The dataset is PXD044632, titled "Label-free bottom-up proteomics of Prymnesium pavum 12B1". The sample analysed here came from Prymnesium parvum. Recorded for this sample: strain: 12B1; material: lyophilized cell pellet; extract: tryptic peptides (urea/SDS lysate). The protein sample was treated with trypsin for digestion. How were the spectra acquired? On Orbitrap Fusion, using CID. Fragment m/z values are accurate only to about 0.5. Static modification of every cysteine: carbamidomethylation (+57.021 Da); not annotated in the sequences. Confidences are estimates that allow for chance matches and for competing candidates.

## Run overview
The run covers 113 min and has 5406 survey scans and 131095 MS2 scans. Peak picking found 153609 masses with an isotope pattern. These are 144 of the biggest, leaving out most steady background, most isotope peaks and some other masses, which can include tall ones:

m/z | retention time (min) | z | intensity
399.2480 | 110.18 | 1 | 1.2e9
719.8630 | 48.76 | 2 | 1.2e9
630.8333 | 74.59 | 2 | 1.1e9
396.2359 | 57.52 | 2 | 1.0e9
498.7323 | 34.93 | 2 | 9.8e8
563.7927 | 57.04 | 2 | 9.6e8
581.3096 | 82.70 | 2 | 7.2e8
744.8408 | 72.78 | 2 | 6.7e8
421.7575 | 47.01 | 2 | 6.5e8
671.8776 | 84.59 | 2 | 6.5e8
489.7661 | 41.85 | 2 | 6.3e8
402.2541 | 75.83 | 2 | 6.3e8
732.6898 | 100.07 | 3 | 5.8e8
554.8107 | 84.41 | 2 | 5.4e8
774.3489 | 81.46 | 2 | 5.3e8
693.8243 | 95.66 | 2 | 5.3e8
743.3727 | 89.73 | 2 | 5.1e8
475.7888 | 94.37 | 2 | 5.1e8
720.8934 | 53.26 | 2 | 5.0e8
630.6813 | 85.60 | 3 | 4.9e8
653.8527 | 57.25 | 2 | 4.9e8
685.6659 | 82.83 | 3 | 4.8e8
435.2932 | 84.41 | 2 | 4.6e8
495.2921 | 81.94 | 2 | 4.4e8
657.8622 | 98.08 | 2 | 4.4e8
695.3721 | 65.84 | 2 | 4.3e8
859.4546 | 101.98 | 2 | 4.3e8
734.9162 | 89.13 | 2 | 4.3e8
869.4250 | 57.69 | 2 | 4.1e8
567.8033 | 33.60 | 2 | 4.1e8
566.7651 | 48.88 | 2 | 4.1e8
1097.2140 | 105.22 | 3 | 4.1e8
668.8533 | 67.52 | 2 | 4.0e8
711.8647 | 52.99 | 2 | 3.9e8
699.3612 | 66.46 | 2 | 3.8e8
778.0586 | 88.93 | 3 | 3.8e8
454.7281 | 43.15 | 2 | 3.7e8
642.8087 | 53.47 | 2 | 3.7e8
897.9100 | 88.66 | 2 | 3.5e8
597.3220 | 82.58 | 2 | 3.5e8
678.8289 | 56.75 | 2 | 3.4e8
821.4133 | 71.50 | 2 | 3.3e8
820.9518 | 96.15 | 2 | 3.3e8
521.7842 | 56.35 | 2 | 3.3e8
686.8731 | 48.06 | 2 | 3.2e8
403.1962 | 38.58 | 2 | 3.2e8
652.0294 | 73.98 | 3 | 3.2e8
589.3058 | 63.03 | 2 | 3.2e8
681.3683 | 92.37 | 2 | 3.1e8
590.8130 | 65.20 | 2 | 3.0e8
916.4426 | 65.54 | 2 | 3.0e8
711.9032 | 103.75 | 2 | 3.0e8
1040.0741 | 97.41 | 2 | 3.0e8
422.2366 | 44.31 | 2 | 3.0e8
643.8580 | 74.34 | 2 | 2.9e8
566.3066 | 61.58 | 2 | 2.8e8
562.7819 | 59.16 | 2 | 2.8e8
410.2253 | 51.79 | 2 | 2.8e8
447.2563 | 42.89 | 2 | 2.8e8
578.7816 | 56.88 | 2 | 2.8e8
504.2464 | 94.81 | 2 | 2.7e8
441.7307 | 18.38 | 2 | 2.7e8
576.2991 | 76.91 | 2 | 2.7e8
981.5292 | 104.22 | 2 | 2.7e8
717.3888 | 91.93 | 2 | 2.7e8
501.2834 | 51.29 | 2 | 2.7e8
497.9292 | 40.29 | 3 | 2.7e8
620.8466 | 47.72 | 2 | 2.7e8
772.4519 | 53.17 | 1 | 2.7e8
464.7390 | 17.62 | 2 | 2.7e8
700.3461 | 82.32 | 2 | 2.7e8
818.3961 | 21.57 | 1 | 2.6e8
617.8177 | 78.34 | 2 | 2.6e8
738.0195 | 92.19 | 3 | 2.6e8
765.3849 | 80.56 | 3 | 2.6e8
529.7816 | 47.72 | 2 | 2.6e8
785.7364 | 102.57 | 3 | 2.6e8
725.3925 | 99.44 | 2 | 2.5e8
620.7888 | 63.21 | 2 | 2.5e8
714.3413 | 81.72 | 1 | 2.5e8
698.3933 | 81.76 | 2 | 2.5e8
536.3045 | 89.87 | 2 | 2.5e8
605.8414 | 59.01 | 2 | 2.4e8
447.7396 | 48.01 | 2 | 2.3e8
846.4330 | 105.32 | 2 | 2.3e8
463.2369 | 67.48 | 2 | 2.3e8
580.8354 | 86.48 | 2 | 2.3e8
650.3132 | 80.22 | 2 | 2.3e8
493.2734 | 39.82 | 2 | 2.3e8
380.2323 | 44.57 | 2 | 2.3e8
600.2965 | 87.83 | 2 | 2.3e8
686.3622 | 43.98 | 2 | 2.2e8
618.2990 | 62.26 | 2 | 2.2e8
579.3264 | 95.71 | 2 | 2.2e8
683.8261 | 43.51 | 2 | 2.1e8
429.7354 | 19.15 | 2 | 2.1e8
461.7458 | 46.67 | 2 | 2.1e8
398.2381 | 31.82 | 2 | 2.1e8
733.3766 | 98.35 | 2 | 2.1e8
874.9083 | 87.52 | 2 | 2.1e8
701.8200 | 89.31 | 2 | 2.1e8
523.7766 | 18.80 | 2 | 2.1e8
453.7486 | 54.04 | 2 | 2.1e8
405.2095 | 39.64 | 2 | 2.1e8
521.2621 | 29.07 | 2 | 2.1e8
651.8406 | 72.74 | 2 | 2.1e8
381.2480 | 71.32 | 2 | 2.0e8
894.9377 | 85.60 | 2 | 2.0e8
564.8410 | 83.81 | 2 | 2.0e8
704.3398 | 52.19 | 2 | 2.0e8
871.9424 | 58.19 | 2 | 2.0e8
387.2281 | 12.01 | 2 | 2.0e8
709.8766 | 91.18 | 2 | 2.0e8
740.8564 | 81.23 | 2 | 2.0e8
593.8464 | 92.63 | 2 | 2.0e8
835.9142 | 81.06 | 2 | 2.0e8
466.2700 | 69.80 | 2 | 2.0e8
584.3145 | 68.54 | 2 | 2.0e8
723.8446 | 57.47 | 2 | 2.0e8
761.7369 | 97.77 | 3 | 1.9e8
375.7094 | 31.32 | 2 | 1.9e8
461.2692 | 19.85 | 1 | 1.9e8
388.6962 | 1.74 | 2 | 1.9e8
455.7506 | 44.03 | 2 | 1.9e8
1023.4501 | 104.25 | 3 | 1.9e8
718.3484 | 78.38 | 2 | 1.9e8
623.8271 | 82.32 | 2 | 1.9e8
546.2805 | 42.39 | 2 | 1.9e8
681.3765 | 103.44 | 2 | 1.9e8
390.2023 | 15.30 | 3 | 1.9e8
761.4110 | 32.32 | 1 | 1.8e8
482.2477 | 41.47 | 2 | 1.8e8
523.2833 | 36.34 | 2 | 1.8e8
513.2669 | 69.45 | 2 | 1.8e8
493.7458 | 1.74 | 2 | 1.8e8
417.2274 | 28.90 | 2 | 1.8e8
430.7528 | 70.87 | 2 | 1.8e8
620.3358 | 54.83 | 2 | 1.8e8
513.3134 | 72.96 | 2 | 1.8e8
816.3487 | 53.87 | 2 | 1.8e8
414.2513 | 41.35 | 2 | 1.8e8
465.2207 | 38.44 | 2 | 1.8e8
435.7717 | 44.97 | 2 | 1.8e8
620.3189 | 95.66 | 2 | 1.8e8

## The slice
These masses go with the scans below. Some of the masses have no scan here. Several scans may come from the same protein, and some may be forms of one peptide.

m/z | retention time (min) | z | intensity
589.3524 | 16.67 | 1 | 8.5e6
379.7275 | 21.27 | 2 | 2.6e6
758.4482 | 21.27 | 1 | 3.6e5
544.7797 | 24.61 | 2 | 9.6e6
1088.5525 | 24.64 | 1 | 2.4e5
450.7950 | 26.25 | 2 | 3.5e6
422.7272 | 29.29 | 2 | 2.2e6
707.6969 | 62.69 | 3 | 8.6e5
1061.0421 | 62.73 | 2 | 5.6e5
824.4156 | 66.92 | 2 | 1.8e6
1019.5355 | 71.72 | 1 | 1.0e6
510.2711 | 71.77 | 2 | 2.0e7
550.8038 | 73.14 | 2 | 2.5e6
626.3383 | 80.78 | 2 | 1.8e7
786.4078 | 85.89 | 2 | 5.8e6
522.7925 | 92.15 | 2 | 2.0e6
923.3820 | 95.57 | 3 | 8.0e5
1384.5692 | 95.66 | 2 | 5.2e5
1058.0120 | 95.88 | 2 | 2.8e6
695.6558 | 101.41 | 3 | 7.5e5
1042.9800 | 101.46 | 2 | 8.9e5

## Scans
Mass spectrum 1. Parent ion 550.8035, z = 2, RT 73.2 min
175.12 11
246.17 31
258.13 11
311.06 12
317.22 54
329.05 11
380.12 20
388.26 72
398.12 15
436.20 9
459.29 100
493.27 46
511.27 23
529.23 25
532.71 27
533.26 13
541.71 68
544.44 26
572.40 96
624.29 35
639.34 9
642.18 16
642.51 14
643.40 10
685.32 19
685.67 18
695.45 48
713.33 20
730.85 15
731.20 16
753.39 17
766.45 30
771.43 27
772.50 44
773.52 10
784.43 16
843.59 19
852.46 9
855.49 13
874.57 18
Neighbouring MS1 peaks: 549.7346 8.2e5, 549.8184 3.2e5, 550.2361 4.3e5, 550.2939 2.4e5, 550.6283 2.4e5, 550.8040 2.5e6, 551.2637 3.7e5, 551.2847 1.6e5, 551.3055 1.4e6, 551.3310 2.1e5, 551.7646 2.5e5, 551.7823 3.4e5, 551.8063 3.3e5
Candidates, best first:
1. EGAASLLAAAAR, probability 99%
Peak identities:
175.12 y1+
246.17 y2+
258.13 b3+
311.06 b4-H2O+
317.22 y3+
329.05 b4+
388.26 y4+
398.12 b5-H2O+
459.29 y5+
511.27 b6-H2O+
529.23 b6+
541.71 prec-H2O++
572.40 y6+
624.29 b7-H2O+
685.32 y7+ or a8+
695.45 b8-H2O+
713.33 b8+
766.45 b9-H2O+
772.50 y8+
773.52 y8+ iso1
784.43 b9+
843.59 y9+
855.49 b10+

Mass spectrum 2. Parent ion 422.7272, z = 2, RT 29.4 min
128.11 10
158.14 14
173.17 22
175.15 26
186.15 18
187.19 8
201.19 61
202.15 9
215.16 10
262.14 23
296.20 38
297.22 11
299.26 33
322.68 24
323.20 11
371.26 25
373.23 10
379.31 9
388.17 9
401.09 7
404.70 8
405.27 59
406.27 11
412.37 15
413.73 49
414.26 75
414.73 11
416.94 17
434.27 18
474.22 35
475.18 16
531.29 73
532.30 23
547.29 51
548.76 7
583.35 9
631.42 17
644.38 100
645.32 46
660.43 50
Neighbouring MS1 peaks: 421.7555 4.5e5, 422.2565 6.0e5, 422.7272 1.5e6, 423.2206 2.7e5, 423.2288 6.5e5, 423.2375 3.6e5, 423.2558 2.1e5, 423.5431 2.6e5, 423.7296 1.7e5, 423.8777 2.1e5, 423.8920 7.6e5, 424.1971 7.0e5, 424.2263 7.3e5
Candidates, best first:
1. VTLGPDSR, probability 99%
Peak identities:
158.14 y1-NH3+
173.17 a2+
175.15 y1+
201.19 b2+
262.14 y2+
296.20 b3-H2O+
322.68 y6++
371.26 b4+
373.23 y7++
413.73 prec-H2O++
474.22 y4+
475.18 y4+ iso1
531.29 y5+
532.30 y5+ iso1
583.35 b6+
644.38 y6+
645.32 y6+ iso1

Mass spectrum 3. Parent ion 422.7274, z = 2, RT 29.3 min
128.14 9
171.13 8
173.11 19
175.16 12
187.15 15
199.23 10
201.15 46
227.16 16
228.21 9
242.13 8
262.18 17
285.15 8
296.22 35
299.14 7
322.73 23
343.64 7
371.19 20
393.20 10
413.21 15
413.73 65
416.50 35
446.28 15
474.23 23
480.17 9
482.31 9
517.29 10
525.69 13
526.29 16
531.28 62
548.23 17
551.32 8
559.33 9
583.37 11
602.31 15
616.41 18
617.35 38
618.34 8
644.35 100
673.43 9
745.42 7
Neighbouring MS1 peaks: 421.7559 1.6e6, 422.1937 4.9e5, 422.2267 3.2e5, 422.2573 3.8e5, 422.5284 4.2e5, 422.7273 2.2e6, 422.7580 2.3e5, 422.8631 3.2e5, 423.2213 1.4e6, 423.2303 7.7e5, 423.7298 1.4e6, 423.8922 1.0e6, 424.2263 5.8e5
The same precursor as scan 2 and at about the same time. Recurring here: scan 2's b4+, b6+, y1+, y2+, y4+, y5+, y6+ and y6++.
Candidates, best first:
1. VTLGPDSR, probability 99%
Peak identities:
173.11 a2+
175.16 y1+
201.15 b2+
262.18 y2+
296.22 b3-H2O+
322.73 y6++
371.19 b4+
413.73 prec-H2O++
474.23 y4+
531.28 y5+
583.37 b6+
644.35 y6+
745.42 y7+

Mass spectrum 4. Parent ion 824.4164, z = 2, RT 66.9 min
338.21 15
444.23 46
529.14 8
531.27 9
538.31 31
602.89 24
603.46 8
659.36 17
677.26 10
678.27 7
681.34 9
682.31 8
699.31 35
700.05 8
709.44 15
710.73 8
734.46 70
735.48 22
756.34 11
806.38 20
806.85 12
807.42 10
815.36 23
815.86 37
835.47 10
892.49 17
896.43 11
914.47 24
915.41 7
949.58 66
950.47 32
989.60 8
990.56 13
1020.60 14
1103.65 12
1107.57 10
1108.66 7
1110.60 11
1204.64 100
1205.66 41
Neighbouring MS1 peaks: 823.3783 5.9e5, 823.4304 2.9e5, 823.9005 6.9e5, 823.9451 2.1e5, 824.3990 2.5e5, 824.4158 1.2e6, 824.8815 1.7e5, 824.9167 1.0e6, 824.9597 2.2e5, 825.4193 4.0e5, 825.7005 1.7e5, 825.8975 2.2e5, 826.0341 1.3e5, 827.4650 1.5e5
Candidates, best first:
1. LTNDPSAGGTPVSLYR, probability 99%
Peak identities:
338.21 y2+
444.23 b4+
538.31 y4+
602.89 y12++
681.34 b7-H2O+
699.31 b7+
734.46 y6+
735.48 y6+ iso1
756.34 b8+
815.86 prec-H2O++
835.47 y7+
892.49 y8+
896.43 b10-H2O+
914.47 b10+
915.41 b10+ iso1
949.58 y9+
950.47 y9+ iso1
1020.60 y10+
1107.57 y11+
1108.66 y11+ iso1
1110.60 b12+
1204.64 y12+
1205.66 y12+ iso1

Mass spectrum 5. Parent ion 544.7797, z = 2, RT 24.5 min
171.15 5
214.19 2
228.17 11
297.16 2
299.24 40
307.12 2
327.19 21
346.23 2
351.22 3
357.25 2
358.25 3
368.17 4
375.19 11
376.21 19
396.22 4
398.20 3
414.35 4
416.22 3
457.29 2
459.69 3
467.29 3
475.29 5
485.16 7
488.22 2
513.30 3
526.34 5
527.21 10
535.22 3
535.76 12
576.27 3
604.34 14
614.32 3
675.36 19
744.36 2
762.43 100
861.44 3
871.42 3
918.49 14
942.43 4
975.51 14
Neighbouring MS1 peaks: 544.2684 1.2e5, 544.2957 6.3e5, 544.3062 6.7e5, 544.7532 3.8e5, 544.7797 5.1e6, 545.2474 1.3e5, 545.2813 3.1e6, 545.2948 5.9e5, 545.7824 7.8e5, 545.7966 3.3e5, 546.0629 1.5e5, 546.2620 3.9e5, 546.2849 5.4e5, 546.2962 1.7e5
Candidates, best first:
1. IGGVSAEEQAK, probability 99%
Peak identities:
171.15 b2+
228.17 b3+
299.24 a4+
327.19 b4+
346.23 y3+
396.22 b5-H2O+
414.35 b5+
459.69 y9++
467.29 b6-H2O+
475.29 y4+
485.16 b6+
488.22 y10++
535.76 prec-H2O++
604.34 y5+
614.32 b7+
675.36 y6+
744.36 y7-H2O+
762.43 y7+
861.44 y8+
871.42 b9+
918.49 y9+
942.43 b10+
975.51 y10+

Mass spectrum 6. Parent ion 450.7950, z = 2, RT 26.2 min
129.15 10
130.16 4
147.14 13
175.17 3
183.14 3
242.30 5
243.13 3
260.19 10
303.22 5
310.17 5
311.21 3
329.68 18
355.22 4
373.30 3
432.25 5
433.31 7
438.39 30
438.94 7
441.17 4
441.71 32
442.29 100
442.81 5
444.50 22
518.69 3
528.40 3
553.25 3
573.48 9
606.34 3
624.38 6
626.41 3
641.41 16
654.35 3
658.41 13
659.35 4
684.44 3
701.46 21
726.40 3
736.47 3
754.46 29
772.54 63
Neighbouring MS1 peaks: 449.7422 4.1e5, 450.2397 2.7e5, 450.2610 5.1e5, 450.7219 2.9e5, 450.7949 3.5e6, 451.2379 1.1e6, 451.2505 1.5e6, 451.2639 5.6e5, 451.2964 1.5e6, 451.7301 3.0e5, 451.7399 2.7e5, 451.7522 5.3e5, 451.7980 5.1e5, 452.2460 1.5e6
Candidates, best first:
1. KAQSLLLK, probability 99%
Peak identities:
129.15 y1-H2O+
147.14 y1+
183.14 b2-NH3+
260.19 y2+
310.17 b3-H2O+
355.22 y3-H2O+
373.30 y3+
442.29 prec-H2O++
528.40 b5+
573.48 y5+
624.38 b6-NH3+
641.41 b6+
684.44 y6-NH3+
701.46 y6+
736.47 b7-H2O+
754.46 b7+
772.54 y7+

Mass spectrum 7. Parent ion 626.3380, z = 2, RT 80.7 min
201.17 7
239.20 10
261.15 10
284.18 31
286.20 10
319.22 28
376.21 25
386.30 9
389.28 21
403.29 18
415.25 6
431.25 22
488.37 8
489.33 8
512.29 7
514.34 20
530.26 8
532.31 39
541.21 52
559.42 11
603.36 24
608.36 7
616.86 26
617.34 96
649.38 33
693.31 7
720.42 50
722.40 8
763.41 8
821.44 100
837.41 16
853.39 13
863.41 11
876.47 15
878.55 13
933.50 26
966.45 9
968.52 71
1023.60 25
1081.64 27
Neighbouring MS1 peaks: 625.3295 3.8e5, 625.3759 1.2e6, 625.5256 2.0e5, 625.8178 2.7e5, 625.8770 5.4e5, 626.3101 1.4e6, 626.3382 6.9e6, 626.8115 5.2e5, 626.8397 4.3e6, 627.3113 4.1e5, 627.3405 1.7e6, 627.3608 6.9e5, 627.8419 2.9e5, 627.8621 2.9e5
Candidates, best first:
1. VALFTACIGTAK, probability 99%
Peak identities:
201.17 y2-NH3+
284.18 b3+
319.22 y3+
376.21 y4+
403.29 a4+
431.25 b4+
489.33 y5+
514.34 b5-H2O+
532.31 b5+
541.21 y10++
603.36 b6+
617.34 prec-H2O++
649.38 y6+
720.42 y7+
763.41 b7+
821.44 y8+
876.47 b8+
933.50 b9+
968.52 y9+
1081.64 y10+

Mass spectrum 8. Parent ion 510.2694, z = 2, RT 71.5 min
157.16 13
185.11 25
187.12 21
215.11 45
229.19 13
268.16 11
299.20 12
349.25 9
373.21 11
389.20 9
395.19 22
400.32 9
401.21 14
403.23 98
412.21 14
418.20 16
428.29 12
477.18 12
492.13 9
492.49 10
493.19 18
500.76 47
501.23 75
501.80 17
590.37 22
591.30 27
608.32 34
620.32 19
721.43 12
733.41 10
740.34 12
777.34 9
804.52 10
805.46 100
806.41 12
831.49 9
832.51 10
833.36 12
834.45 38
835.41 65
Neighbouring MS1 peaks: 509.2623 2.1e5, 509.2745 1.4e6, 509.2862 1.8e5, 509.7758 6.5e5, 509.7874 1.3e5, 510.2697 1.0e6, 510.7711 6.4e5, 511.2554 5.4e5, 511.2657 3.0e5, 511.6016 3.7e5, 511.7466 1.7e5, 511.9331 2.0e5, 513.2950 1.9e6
Candidates, best first:
1. LANLMQAMK, probability 99%
Peak identities:
157.16 a2+
185.11 b2+
299.20 b3+
349.25 y3+
395.19 b4-NH3+
412.21 b4+
418.20 y7++
477.18 y4+
501.23 prec-H2O++
608.32 y5+
721.43 y6+
835.41 y7+

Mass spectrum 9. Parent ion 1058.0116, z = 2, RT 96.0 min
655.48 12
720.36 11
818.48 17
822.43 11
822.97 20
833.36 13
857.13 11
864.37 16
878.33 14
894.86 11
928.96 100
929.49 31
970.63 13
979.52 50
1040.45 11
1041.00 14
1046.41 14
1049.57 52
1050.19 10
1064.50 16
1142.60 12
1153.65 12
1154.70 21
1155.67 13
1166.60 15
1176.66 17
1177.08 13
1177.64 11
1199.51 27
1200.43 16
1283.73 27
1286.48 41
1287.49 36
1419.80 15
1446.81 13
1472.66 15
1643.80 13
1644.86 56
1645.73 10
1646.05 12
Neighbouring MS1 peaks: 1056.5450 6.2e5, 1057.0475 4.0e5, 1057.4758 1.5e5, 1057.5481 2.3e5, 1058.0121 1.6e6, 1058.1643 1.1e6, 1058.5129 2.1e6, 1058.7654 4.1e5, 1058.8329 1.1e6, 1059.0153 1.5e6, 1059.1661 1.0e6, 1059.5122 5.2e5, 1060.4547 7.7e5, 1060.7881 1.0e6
Candidates, best first:
1. TGTPDPTYETSFYGGPLLAK, probability 90%
Peak identities:
655.48 y7+
818.48 y8+
822.43 y15++
833.36 b8+
928.96 y17++
1153.65 y11+
1643.80 y15+

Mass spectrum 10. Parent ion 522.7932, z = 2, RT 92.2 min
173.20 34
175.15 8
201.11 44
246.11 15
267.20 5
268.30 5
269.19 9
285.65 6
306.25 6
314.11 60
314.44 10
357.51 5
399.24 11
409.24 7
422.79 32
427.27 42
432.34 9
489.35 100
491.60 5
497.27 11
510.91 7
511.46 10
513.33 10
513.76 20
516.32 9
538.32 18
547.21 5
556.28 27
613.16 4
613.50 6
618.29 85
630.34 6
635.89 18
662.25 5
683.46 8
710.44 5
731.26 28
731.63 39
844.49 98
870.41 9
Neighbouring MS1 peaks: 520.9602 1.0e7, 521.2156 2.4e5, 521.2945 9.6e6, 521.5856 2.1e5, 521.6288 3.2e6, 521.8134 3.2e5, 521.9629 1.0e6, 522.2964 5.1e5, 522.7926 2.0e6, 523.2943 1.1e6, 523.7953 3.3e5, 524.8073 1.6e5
Candidates, best first:
1. SLLLEGWAR, probability 99%
Peak identities:
173.20 a2+
175.15 y1+
201.11 b2+
246.11 y2+
314.11 b3+
399.24 a4+
409.24 b4-H2O+
422.79 y7++
427.27 b4+
432.34 y3+
489.35 y4+
513.76 prec-H2O++
538.32 b5-H2O+
556.28 b5+
613.50 b6+
618.29 y5+
731.26 y6+
844.49 y7+
870.41 b8+

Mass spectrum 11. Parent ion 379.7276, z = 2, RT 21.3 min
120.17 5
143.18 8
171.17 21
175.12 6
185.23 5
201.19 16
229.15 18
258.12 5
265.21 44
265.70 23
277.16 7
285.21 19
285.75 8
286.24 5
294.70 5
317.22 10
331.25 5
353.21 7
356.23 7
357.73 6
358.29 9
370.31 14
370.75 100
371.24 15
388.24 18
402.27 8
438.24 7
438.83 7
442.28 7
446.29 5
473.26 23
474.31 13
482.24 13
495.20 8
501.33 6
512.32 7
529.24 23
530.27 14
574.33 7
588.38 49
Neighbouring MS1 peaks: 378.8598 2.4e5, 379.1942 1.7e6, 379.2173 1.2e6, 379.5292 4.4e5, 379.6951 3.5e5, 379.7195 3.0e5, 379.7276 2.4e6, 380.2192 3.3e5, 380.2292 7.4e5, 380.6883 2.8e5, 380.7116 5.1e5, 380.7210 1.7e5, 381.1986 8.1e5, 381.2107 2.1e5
Candidates, best first:
1. VASLAAAR, probability 99%
Peak identities:
143.18 a2+
171.17 b2+
175.12 y1+
229.15 y2-NH3+
258.12 b3+
294.70 y6++
317.22 y3+
353.21 b4-H2O+
370.75 prec-H2O++
388.24 y4+
442.28 b5+
501.33 y5+
588.38 y6+

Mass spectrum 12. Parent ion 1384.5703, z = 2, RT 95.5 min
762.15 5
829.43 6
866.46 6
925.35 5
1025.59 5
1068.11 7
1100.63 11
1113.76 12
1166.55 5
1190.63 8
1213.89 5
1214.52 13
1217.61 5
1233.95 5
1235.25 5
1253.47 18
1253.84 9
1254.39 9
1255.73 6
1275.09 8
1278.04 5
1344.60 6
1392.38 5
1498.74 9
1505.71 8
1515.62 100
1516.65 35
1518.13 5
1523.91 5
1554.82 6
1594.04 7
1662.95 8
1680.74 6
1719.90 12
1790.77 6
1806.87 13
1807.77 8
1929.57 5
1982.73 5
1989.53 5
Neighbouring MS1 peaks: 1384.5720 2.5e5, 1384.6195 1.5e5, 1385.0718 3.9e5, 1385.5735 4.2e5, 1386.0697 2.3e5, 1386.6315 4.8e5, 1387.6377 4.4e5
Candidates, best first:
1. AMVDACNEASGM[Oxidation]PGFNYACDFVTPK, probability 90%
Peak identities:
866.46 y7+
1100.63 y9+
1214.52 y10+
1253.47 b12+
1344.60 y11-NH3+
1498.74 y13-NH3+
1515.62 y13+
1516.65 y13+ iso1
1554.82 b15+
1662.95 y14+
1719.90 y15+
1806.87 y16+
1807.77 y16+ iso1

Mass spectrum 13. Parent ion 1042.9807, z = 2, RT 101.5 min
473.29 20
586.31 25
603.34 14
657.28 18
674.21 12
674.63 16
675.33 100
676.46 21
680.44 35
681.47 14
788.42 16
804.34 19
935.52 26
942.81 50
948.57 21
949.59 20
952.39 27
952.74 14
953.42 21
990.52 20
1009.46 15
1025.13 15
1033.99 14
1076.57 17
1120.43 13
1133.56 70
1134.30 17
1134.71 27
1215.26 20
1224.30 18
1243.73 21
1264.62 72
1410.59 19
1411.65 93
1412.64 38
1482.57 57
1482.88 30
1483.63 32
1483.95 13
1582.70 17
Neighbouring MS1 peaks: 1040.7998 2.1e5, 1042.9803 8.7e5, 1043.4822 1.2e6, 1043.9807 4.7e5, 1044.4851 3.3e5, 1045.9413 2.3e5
Candidates, best first:
1. GGFQNVAFMGQCISDANLR, probability 99%
Peak identities:
473.29 y4+
586.31 b6-NH3+
603.34 b6+
657.28 b7-NH3+
674.21 b7+
675.33 y6+
676.46 y6+ iso1
788.42 y7+
804.34 b8-NH3+
948.57 y8+
952.39 b9+
1009.46 b10+
1033.99 prec-H2O++
1076.57 y9+
1120.43 b11-NH3+
1133.56 y10+
1264.62 y11+
1410.59 b13+
1411.65 y12+
1412.64 y12+ iso1
1482.57 y13+

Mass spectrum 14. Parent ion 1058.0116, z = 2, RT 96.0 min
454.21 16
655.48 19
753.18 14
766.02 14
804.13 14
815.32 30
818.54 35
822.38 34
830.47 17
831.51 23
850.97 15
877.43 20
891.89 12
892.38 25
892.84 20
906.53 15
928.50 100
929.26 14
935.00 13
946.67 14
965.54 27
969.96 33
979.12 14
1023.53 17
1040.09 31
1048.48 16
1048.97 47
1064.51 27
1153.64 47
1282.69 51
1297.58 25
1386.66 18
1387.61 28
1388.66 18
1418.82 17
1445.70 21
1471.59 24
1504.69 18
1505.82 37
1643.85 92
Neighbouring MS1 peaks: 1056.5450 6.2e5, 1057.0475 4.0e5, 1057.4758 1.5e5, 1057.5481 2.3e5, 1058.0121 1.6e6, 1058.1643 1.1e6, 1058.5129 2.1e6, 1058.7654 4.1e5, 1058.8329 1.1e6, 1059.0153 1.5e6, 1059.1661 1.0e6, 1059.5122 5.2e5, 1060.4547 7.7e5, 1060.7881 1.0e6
Same precursor as scan 9 and at about the same time. Shared peaks include that scan's y7+, y8+, y11+, y15+, y15++ and y17++.
Candidates, best first:
1. TGTPDPTYETSFYGGPLLAK, probability 90%
Peak identities:
454.21 b5-H2O+
655.48 y7+
815.32 b8-H2O+
818.54 y8+
822.38 y15++
928.50 y17++
965.54 y9+
969.96 y18-H2O++
979.12 y18++
1048.97 prec-H2O++
1153.64 y11+
1282.69 y12+
1297.58 b12+
1445.70 y13+
1643.85 y15+

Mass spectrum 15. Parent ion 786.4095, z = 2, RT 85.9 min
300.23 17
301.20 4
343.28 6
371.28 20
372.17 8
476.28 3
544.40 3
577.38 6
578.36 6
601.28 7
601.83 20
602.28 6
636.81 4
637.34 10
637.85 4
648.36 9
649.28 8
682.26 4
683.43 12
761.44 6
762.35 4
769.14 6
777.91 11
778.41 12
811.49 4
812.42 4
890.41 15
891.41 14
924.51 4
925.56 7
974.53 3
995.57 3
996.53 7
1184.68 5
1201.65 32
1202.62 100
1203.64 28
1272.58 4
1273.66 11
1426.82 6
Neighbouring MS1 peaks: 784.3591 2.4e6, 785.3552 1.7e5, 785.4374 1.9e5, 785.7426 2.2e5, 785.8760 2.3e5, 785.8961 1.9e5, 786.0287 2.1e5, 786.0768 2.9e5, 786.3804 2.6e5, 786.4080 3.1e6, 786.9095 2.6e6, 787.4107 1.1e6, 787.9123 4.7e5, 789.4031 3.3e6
Candidates, best first:
1. ADIAPTLEIATDDVK, probability 99%
Peak identities:
300.23 b3+
371.28 b4+
476.28 y4+
577.38 y5+
601.28 y11++
637.34 y12++
648.36 y6+
761.44 y7+
762.35 y7+ iso1
811.49 b8+
890.41 y8+
924.51 b9+
995.57 b10+
1184.68 y11-NH3+
1201.65 y11+
1272.58 y12+

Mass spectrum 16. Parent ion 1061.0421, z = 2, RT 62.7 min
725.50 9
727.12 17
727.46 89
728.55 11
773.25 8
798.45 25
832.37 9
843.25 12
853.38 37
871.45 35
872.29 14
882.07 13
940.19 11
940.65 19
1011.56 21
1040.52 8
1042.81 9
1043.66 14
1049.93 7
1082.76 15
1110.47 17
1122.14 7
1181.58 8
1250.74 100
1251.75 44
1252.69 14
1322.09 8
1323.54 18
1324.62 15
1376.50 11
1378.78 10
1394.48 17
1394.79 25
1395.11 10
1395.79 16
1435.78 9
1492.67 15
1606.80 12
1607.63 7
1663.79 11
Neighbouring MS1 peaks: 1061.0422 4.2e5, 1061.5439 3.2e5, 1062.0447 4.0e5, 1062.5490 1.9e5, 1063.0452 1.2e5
Candidates, best first:
1. AGVMVGGGGGGAPAAAAAAPAAGAAAAK, probability 99%
Peak identities:
725.50 b10-H2O+
727.46 y9+
728.55 y9+ iso1
798.45 y10+
832.37 y23++
853.38 b12-H2O+
871.45 b12+
872.29 b12+ iso1
882.07 y24++
940.65 y12+
1011.56 y13+
1082.76 y14+
1110.47 b15+
1181.58 b16+
1250.74 y16+
1251.75 y16+ iso1
1323.54 b18+
1324.62 b18+ iso1
1378.78 y18+
1394.79 b19+
1435.78 y19+
1492.67 y20+
1606.80 y22+
1607.63 y22+ iso1
1663.79 y23+

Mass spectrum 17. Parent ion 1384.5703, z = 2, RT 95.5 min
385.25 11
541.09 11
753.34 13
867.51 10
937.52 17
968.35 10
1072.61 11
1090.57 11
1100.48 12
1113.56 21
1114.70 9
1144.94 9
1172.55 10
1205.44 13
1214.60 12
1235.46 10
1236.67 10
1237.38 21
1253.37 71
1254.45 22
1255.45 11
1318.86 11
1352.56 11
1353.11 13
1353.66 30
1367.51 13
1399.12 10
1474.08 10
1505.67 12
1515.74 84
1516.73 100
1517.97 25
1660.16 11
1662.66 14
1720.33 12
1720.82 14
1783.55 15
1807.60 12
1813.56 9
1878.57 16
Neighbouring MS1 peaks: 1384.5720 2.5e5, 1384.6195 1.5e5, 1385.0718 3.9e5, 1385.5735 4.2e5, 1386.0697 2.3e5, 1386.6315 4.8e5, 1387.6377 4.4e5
Candidates, best first:
1. AMVDACNEASGM[Oxidation]PGFNYACDFVTPK, probability 45%
2. AM[Oxidation]VDACNEASGMPGFNYACDFVTPK, probability 15%
These differ only in where the modification sits.
Peak identities for the leading candidate:
937.52 y8+
1100.48 y9+
1214.60 y10+
1235.46 b12-H2O+
1253.37 b12+
1254.45 b12+ iso1
1515.74 y13+
1662.66 y14+
1813.56 b17-H2O+

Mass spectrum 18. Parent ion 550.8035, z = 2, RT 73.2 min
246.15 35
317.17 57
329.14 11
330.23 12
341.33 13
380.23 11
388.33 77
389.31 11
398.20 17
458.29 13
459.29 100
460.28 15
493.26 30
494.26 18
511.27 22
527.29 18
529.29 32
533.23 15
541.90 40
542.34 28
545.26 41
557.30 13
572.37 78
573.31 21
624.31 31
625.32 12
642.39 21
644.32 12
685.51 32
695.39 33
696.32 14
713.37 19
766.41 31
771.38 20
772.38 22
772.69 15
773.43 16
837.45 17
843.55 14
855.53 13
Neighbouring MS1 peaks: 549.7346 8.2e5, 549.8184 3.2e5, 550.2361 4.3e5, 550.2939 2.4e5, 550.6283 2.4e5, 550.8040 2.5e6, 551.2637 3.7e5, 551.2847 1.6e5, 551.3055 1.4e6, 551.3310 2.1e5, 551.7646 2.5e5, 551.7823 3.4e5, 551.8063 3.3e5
The same precursor as scan 1 and at about the same time. Recurring here: scan 1's b10+, y2+, y3+, y4+, y5+, y6+, y8+ and y9+.
Candidates, best first:
1. EGAASLLAAAAR, probability 99%
Peak identities:
246.15 y2+
317.17 y3+
329.14 b4+
388.33 y4+
389.31 y4+ iso1
398.20 b5-H2O+
459.29 y5+
460.28 y5+ iso1
511.27 b6-H2O+
529.29 b6+
541.90 prec-H2O++
572.37 y6+
573.31 y6+ iso1
624.31 b7-H2O+
625.32 b7-H2O+ iso1
642.39 b7+
685.51 y7+
695.39 b8-H2O+
696.32 b8-H2O+ iso1
713.37 b8+
766.41 b9-H2O+
772.38 y8+
837.45 b10-H2O+
843.55 y9+
855.53 b10+

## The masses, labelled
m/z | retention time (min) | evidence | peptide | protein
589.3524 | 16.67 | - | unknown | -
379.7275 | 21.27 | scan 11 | VASLAAAR | Fe-S cluster assembly protein SufD (A0AB34IRW6)
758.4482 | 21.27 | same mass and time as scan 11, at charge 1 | VASLAAAR | Fe-S cluster assembly protein SufD (A0AB34IRW6)
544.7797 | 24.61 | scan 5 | IGGVSAEEQAK | Glycosyl transferase family 1 domain-containing protein (A0AB34JJ74)
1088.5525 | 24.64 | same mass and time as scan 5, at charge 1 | IGGVSAEEQAK | Glycosyl transferase family 1 domain-containing protein (A0AB34JJ74)
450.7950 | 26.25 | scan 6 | KAQSLLLK | Glycosyl transferase family 1 domain-containing protein (A0AB34JJ74)
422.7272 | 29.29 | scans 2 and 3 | VTLGPDSR | Fe-S cluster assembly protein SufD (A0AB34IRW6)
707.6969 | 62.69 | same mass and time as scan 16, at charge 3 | AGVMVGGGGGGAPAAAAAAPAAGAAAAK | Uncharacterized protein (A0AB34KAM7)
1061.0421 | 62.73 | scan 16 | AGVMVGGGGGGAPAAAAAAPAAGAAAAK | Uncharacterized protein (A0AB34KAM7)
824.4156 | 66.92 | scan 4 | LTNDPSAGGTPVSLYR | Uncharacterized protein (A0AB34IZX8)
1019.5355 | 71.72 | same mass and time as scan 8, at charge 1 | LANLMQAMK | Uncharacterized protein (A0AB34IZX8)
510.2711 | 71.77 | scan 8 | LANLMQAMK | Uncharacterized protein (A0AB34IZX8)
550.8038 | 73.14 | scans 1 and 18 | EGAASLLAAAAR | Fe-S cluster assembly protein SufD (A0AB34IRW6)
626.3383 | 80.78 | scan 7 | VALFTACIGTAK | Uncharacterized protein (A0AB34KAM7)
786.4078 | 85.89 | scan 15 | ADIAPTLEIATDDVK | Fe-S cluster assembly protein SufD (A0AB34IRW6)
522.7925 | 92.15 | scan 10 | SLLLEGWAR | Fe-S cluster assembly protein SufD (A0AB34IRW6)
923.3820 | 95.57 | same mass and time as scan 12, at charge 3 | AMVDACNEASGM[Oxidation]PGFNYACDFVTPK | Uncharacterized protein (A0AB34KAM7)
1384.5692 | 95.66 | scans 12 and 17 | AMVDACNEASGM[Oxidation]PGFNYACDFVTPK | Uncharacterized protein (A0AB34KAM7)
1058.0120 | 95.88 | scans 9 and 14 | TGTPDPTYETSFYGGPLLAK | Glycosyl transferase family 1 domain-containing protein (A0AB34JJ74)
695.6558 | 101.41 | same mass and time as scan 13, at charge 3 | GGFQNVAFMGQCISDANLR | Glycosyl transferase family 1 domain-containing protein (A0AB34JJ74)
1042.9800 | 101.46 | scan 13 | GGFQNVAFMGQCISDANLR | Glycosyl transferase family 1 domain-containing protein (A0AB34JJ74)

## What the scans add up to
- Scans 1, 2, 3, 10, 11, 15 and 18: 5 peptides of Fe-S cluster assembly protein SufD (AB1Y20_007775, A0AB34IRW6). These scans cover residues 64-83, 268-275, 406-420 and 450-458 of its 497 residues.
- Scans 4 and 8: 2 peptides of Uncharacterized protein (AB1Y20_004817, A0AB34IZX8). These scans cover residues 322-330 and 377-392 of its 571 residues.
- Scans 5, 6, 9, 13 and 14: 4 peptides of Glycosyl transferase family 1 domain-containing protein (AB1Y20_022322, A0AB34JJ74). These scans cover residues 124-142, 149-168, 242-249 and 369-379 of its 414 residues.
- Scans 7, 12 and 16: 3 peptides of Uncharacterized protein (AB1Y20_000961, A0AB34KAM7). These scans cover residues 44-108 of its 127 residues. Scan 17 may belong here too.